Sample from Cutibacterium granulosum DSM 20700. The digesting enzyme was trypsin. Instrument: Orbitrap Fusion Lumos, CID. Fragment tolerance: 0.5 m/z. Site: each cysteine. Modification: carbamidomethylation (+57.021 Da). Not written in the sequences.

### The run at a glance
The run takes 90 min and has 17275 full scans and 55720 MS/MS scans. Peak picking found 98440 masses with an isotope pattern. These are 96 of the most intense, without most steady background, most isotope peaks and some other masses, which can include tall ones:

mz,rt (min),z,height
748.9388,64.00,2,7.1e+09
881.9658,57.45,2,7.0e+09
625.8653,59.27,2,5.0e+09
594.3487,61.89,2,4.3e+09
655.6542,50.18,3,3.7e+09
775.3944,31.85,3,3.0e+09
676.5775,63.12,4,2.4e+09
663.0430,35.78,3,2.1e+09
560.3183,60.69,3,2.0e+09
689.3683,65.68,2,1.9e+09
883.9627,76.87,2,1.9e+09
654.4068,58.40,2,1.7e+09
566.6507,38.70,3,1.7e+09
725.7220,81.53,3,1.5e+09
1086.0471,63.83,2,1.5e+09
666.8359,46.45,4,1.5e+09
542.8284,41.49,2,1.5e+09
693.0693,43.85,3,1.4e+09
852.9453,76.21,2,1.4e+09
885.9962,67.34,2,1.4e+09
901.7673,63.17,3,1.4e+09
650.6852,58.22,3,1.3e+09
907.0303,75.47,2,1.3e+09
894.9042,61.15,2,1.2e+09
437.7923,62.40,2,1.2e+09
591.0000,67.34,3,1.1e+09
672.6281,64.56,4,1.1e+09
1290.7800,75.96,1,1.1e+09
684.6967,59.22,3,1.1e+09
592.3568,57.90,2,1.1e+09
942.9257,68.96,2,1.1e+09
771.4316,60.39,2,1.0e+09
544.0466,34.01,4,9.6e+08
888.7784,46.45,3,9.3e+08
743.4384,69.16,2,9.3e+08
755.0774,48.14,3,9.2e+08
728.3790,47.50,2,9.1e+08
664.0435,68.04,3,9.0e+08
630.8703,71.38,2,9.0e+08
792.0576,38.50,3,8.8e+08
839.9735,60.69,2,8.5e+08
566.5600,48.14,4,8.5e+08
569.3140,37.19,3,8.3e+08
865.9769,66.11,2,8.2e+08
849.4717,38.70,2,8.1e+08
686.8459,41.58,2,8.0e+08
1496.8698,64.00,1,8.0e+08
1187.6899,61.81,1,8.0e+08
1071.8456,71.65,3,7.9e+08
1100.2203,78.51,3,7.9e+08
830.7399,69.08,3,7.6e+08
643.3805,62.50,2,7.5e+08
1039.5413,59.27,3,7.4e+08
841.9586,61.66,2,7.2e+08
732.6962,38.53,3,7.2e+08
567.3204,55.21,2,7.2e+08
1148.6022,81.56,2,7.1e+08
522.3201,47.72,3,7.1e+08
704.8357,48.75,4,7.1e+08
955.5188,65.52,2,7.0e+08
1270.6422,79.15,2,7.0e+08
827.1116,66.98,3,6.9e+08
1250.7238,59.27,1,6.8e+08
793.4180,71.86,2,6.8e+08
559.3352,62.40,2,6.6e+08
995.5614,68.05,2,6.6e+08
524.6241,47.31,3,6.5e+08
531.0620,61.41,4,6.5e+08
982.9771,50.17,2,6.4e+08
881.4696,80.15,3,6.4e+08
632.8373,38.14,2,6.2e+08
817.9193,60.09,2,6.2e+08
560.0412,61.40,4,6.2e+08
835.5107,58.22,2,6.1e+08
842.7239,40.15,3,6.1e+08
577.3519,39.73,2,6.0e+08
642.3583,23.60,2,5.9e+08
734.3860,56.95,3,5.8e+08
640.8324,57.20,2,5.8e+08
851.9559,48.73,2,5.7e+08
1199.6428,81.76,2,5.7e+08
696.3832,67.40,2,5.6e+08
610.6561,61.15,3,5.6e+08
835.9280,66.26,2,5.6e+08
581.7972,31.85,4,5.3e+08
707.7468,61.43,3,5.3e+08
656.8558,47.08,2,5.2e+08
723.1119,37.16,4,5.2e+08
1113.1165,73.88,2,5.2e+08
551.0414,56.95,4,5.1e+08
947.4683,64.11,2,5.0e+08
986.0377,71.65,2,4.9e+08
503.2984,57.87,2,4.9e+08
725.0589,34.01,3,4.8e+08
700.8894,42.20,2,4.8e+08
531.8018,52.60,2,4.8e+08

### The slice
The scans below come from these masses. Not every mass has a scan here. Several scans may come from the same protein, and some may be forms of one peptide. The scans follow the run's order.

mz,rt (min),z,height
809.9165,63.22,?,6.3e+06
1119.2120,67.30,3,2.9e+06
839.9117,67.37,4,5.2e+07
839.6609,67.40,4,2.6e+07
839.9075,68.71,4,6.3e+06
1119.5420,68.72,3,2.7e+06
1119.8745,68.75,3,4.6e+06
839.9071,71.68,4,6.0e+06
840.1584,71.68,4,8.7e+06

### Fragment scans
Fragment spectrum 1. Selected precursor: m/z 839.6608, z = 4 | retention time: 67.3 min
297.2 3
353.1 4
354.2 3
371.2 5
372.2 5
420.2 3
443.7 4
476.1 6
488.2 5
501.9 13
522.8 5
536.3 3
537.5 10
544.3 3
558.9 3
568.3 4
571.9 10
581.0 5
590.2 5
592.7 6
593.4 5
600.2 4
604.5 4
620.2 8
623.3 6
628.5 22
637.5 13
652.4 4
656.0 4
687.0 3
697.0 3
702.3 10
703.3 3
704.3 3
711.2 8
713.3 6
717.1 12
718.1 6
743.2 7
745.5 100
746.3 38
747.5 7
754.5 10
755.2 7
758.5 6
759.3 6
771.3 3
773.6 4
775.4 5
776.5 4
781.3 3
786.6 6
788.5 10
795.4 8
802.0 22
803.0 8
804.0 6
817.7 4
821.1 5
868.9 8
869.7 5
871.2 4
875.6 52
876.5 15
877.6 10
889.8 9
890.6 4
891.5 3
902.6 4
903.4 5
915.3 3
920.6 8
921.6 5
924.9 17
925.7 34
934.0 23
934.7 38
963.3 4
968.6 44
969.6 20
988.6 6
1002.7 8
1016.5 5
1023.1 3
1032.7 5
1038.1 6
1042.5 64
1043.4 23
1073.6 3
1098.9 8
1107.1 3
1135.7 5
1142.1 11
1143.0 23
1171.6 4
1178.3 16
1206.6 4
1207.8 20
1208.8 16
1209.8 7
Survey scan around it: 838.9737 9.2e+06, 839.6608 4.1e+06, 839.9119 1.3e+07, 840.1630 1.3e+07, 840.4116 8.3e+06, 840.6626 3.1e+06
Suggested sequence: AGVPHQINNAASLFSVFLGCEQPVHDYEGAK (99%)
Source protein: Glutamate-1-semialdehyde 2,1-aminomutase (hemL, A0A9X5R4G7)
Fragment matches:
b_10 2+: 501.9
b_11 2+: 537.5
b_6: 590.2
b_13 2+: 637.5
b_14 2+: 711.2
y_12 2+: 717.1
y_13 2+ or b_15-H2O 2+: 745.5
b_15 2+: 754.5
b_16-NH3 2+ or b_16-H2O 2+: 795.4
y_14 2+: 802.0
y_15 2+: 875.6
b_18 2+: 934.0
y_17 2+: 968.6
b_20 2+ or y_18 2+: 1042.5
b_11: 1073.6
y_20 2+: 1142.1

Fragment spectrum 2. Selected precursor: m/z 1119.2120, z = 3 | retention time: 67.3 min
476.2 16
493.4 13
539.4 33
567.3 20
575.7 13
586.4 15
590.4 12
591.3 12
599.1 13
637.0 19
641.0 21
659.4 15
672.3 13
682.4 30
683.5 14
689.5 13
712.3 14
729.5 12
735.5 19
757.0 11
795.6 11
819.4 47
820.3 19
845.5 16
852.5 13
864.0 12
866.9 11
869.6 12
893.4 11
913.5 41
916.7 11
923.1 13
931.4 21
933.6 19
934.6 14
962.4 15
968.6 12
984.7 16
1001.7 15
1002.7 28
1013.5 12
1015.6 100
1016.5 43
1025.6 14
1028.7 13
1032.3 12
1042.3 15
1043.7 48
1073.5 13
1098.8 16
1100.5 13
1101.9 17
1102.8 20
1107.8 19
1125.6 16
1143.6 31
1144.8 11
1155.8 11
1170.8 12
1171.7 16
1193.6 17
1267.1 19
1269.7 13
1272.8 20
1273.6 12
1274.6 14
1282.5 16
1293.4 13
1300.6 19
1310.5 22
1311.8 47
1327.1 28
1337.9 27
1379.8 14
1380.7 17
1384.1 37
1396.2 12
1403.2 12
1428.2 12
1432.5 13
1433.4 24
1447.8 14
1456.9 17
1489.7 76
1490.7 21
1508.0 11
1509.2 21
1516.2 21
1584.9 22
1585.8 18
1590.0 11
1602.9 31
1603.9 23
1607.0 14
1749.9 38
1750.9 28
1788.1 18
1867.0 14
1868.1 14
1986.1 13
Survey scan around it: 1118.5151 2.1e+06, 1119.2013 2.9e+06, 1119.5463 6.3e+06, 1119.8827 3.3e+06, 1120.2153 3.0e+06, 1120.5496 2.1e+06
Suggested sequence: AGVPHQINNAASLFSVFLGCEQPVHDYEGAK (99%)
Source protein: Glutamate-1-semialdehyde 2,1-aminomutase (hemL, A0A9X5R4G7)
Fragment matches:
y_5: 567.3
b_6: 590.4
y_11 2+: 637.0
y_6: 682.4
y_6 isotope: 683.5
y_7: 819.4
y_7 isotope: 820.3
b_9-H2O: 913.5
y_17 2+: 968.6
b_10: 1002.7
y_9: 1015.6
y_9 isotope: 1016.5
y_18 2+: 1042.3
y_28 3+: 1043.7
y_10-H2O: 1125.6
y_10: 1143.6
y_10 isotope: 1144.8
y_11: 1272.8
y_11 isotope: 1273.6
b_25 2+: 1337.9
y_25 2+: 1384.1
y_26 2+: 1447.8
y_13: 1489.7
y_13 isotope: 1490.7
y_27 2+: 1516.2
y_14: 1602.9
y_14 isotope: 1603.9
b_16: 1607.0
y_15: 1749.9
y_15 isotope: 1750.9
b_18: 1867.0
b_18 isotope: 1868.1

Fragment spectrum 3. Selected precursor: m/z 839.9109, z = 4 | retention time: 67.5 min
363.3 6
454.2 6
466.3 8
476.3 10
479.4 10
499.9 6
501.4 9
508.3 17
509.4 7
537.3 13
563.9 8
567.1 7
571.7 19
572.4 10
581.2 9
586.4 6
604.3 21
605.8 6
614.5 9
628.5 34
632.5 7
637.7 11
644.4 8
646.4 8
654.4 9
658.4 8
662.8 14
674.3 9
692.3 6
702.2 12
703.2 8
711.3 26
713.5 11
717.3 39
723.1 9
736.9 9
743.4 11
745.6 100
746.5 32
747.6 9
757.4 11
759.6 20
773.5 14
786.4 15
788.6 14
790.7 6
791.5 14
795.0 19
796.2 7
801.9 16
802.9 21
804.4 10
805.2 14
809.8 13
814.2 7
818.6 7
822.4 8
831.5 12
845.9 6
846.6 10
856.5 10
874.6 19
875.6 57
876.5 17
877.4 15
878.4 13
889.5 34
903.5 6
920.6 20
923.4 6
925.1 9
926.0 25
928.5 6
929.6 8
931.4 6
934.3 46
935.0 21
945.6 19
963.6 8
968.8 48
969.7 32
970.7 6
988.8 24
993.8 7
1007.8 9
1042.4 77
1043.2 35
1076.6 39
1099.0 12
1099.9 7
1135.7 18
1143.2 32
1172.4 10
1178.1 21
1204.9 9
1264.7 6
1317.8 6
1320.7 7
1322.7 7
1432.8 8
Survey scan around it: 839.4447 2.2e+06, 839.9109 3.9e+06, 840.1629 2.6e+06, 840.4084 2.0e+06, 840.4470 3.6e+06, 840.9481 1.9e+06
Suggested sequence: AGVPHQINNAASLFSVFLGCEQPVHDYEGAK picked at isotope +1 (65%); AGVPHQINNAASLFSVFLGCEQ[Deamidated]PVHDYEGAK (20%); AGVPHQIN[Deamidated]NAASLFSVFLGCEQPVHDYEGAK (10%)
Source protein: Glutamate-1-semialdehyde 2,1-aminomutase (hemL, A0A9X5R4G7)
Fragment matches under the best match:
b_9 2+: 466.3
y_9 2+: 508.3
b_11 2+: 537.3
y_5: 567.1
b_13 2+: 637.7
y_12 2+: 717.3
b_15-H2O 2+ or y_13 2+: 745.6
b_16-H2O 2+: 795.0
y_14 2+: 801.9
b_16 2+: 804.4
y_15 2+: 875.6
a_9: 903.5
y_16 2+ or b_18-H2O 2+: 925.1
b_9: 931.4
b_18 2+: 934.3
y_17 2+: 968.8
y_18 2+ or b_20 2+: 1042.4
y_29 3+: 1076.6
y_12: 1432.8

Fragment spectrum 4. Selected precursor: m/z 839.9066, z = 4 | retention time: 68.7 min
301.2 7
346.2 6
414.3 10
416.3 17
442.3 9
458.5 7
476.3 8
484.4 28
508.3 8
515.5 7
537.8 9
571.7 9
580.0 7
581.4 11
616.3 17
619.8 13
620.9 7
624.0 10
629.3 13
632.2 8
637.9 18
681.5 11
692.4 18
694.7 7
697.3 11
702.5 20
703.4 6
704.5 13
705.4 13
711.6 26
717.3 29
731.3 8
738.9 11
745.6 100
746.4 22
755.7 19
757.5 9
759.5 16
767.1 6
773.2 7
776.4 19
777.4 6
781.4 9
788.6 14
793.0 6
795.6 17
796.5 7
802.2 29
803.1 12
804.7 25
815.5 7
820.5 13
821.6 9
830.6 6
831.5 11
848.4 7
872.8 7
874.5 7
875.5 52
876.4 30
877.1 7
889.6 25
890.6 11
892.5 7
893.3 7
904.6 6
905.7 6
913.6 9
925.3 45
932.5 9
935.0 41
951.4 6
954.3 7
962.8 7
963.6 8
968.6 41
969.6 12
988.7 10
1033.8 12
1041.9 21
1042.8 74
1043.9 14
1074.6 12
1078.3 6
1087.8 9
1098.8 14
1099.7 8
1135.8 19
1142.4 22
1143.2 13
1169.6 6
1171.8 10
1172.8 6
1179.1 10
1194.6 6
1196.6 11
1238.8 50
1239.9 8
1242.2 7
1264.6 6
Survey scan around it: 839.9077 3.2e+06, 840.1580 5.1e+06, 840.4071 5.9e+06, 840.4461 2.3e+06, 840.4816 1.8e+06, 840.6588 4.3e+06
Suggested sequence: AGVPHQINN[Deamidated]AASLFSVFLGCEQPVHDYEGAK (45%); AGVPHQIN[Deamidated]NAASLFSVFLGCEQPVHDYEGAK (35%); AGVPHQ[Deamidated]INNAASLFSVFLGCEQPVHDYEGAK (20%)
Source protein: Glutamate-1-semialdehyde 2,1-aminomutase (hemL, A0A9X5R4G7)
Fragment matches under the best match:
y_9 2+: 508.3
b_11 2+: 537.8
b_12 2+: 581.4
b_13 2+: 637.9
b_14 2+: 711.6
y_13 2+: 745.6
b_16 2+: 804.7
y_15 2+: 875.5
y_16 2+: 925.3
b_9: 932.5
y_17 2+: 968.6
y_18 2+: 1041.9
b_20 2+: 1042.8
b_11: 1074.6
y_19 2+ or b_21-H2O 2+: 1098.8
y_20 2+: 1142.4
b_22 2+: 1171.8

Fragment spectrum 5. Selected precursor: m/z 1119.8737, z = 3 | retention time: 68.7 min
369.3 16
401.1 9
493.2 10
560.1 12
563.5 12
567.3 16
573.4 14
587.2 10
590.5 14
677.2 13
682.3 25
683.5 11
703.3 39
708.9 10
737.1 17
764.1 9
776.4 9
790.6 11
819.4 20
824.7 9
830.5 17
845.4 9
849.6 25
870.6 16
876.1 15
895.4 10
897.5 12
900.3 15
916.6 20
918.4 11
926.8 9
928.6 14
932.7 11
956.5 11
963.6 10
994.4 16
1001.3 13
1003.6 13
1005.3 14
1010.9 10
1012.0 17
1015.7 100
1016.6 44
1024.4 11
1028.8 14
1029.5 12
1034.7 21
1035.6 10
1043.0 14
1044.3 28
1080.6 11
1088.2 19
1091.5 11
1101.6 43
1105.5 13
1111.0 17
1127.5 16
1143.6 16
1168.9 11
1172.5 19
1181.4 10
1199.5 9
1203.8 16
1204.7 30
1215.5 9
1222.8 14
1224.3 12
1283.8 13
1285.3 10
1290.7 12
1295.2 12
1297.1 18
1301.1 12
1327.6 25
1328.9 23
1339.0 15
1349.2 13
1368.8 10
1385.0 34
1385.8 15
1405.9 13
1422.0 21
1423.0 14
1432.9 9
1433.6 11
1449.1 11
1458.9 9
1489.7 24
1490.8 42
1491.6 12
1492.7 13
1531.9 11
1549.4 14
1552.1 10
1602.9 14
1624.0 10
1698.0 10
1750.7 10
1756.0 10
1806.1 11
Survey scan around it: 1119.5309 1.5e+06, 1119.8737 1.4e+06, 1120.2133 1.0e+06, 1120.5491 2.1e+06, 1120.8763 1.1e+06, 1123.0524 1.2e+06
Suggested sequence: AGVPHQIN[Deamidated]NAASLFSVFLGCEQPVHDYEGAK picked at isotope +1 (65%); AGVPHQINN[Deamidated]AASLFSVFLGCEQ[Deamidated]PVHDYEGAK (10%); AGVPHQIN[Deamidated]NAASLFSVFLGCEQ[Deamidated]PVHDYEGAK (5%); other (20%)
Source protein: Glutamate-1-semialdehyde 2,1-aminomutase (hemL, A0A9X5R4G7), if the peptide is right
Fragment matches under the best match:
y_5: 567.3
b_6: 590.5
y_6: 682.3
b_7: 703.3
y_7: 819.4
y_8: 918.4
b_10: 1003.6
y_9: 1015.7
y_9 isotope: 1016.6
b_20 2+: 1043.0
y_10: 1143.6
y_24 2+: 1327.6
y_13: 1489.7
b_15-H2O: 1490.8
b_15-H2O isotope: 1491.6
y_14: 1602.9

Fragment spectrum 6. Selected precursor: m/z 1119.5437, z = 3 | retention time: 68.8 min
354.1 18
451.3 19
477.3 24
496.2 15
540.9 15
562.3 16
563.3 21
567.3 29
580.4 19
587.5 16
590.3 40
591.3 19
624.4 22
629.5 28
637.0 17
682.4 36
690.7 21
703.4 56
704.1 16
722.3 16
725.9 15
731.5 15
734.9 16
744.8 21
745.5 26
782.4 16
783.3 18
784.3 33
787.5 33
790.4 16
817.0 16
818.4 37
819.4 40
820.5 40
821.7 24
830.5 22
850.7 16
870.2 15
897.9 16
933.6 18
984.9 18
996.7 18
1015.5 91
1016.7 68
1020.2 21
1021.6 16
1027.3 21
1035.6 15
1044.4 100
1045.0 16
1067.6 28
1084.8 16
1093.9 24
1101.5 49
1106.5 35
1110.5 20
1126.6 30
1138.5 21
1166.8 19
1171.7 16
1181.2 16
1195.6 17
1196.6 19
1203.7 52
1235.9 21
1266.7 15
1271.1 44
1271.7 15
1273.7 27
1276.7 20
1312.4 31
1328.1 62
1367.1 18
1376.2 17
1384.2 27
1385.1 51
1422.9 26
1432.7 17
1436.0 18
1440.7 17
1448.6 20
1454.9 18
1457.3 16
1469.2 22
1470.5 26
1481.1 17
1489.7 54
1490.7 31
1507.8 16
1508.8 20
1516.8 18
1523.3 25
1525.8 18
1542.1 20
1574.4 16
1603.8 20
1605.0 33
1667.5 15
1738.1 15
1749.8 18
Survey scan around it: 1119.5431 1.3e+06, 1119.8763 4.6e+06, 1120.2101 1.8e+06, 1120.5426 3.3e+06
Compared with scan 2, this peptide measures about 1.00 Da heavier. The peaks in common include scan 2's y_5, y_6, y_7, y_9, y_11 2+, y_13, y_15 and y_25 2+.
Suggested sequence: AGVPHQIN[Deamidated]NAASLFSVFLGCEQPVHDYEGAK (55%); AGVPHQINN[Deamidated]AASLFSVFLGCEQPVHDYEGAK (15%); AGVPHQINNAASLFSVFLGCEQPVHDYEGAK picked at isotope +1 (10%); other (20%)
Source protein: Glutamate-1-semialdehyde 2,1-aminomutase (hemL, A0A9X5R4G7)
Fragment matches under the best match:
a_6: 562.3
y_5: 567.3
b_6: 590.3
b_6 isotope: 591.3
y_11 2+: 637.0
y_6: 682.4
b_7: 703.4
y_13 2+: 745.5
a_8: 790.4
b_8: 818.4
y_7: 819.4
y_9: 1015.5
y_9 isotope: 1016.7
b_22 2+: 1171.7
y_25 2+: 1384.2
y_12: 1432.7
y_13: 1489.7
y_13 isotope: 1490.7
b_15: 1508.8
y_27 2+: 1516.8
y_15: 1749.8

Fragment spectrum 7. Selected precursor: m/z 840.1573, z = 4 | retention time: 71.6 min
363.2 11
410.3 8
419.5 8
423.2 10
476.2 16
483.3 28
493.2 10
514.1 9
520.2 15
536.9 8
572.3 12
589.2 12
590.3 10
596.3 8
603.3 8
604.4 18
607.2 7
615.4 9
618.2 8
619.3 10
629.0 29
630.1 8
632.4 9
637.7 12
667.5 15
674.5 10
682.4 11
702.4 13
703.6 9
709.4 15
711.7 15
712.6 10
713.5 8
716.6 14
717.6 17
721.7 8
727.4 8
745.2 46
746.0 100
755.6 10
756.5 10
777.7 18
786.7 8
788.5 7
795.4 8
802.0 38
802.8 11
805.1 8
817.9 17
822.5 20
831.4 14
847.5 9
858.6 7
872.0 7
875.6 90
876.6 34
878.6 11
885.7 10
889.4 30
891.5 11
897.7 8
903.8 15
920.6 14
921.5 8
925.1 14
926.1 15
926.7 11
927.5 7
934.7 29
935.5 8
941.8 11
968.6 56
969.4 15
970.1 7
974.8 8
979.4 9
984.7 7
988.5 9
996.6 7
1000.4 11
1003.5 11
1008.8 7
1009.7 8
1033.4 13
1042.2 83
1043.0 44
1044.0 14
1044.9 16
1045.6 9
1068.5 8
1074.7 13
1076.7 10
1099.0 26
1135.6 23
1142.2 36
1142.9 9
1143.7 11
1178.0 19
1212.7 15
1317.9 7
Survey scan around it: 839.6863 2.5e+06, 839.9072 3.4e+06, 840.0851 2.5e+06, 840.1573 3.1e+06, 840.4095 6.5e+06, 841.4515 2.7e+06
Suggested sequence: AGVPHQINN[Deamidated]AASLFSVFLGCEQPVHDYEGAK picked at isotope +1 (90%)
Source protein: Glutamate-1-semialdehyde 2,1-aminomutase (hemL, A0A9X5R4G7)
Fragment matches:
y_6: 682.4
y_13 2+: 745.2
y_14 2+: 802.0
y_15 2+: 875.6
y_16 2+: 925.1
b_18 2+: 934.7
y_17 2+: 968.6
b_10: 1003.5
y_18 2+: 1042.2
y_20 2+: 1142.2
y_10: 1143.7

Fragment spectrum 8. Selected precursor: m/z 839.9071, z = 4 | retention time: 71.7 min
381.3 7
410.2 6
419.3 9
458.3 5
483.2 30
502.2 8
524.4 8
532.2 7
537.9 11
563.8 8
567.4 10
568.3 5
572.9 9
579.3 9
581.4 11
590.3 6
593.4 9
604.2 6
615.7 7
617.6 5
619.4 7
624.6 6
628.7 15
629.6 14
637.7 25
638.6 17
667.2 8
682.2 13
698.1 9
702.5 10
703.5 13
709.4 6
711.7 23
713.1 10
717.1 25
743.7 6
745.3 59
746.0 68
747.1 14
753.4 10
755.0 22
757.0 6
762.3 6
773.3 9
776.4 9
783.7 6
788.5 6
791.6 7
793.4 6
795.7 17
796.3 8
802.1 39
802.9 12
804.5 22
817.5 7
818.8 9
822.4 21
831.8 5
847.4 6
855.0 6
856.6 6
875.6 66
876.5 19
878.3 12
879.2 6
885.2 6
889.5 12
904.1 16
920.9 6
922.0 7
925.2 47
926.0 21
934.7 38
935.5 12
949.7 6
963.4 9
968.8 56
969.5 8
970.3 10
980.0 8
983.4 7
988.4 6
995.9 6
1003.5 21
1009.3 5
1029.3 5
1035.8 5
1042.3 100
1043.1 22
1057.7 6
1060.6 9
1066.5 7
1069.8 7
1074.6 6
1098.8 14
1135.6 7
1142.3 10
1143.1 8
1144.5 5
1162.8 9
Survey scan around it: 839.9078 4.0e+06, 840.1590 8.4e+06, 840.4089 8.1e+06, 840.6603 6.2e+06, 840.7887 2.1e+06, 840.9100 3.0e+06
Compared with scan 2, the neutral mass is about 0.99 Da heavier. Recurring here: that scan's b_6, y_5, y_6, y_17 2+ and y_18 2+.
Suggested sequence: AGVPHQINN[Deamidated]AASLFSVFLGCEQPVHDYEGAK (65%); AGVPHQIN[Deamidated]NAASLFSVFLGCEQPVHDYEGAK (30%)
Source protein: Glutamate-1-semialdehyde 2,1-aminomutase (hemL, A0A9X5R4G7)
Fragment matches under the best match:
b_11 2+: 537.9
y_5: 567.4
b_12 2+: 581.4
b_6: 590.3
y_6: 682.2
b_7: 703.5
b_14 2+: 711.7
y_13 2+: 745.3
b_15 2+: 755.0
y_14 2+: 802.1
b_16 2+: 804.5
b_8: 817.5
y_15 2+: 875.6
b_17 2+: 878.3
y_16 2+: 925.2
b_18 2+: 934.7
y_17 2+: 968.8
b_10: 1003.5
y_18 2+: 1042.3
b_11: 1074.6
y_19 2+ or b_21-H2O 2+: 1098.8
y_20 2+: 1142.3
b_22-H2O 2+: 1162.8

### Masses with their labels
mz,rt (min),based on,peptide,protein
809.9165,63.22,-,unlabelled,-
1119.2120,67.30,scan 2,AGVPHQINNAASLFSVFLGCEQPVHDYEGAK,hemL
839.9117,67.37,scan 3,AGVPHQINNAASLFSVFLGCEQPVHDYEGAK picked at isotope +1 (uncertain),hemL
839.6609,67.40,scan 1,AGVPHQINNAASLFSVFLGCEQPVHDYEGAK,hemL
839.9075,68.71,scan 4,AGVPHQINN[Deamidated]AASLFSVFLGCEQPVHDYEGAK (site uncertain),hemL
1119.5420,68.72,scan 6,AGVPHQIN[Deamidated]NAASLFSVFLGCEQPVHDYEGAK (modification uncertain),hemL
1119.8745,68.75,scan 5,AGVPHQIN[Deamidated]NAASLFSVFLGCEQPVHDYEGAK picked at isotope +1 (uncertain),"hemL, if the peptide is right"
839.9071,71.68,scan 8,AGVPHQINN[Deamidated]AASLFSVFLGCEQPVHDYEGAK (site uncertain),hemL
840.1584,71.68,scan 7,AGVPHQINN[Deamidated]AASLFSVFLGCEQPVHDYEGAK picked at isotope +1,hemL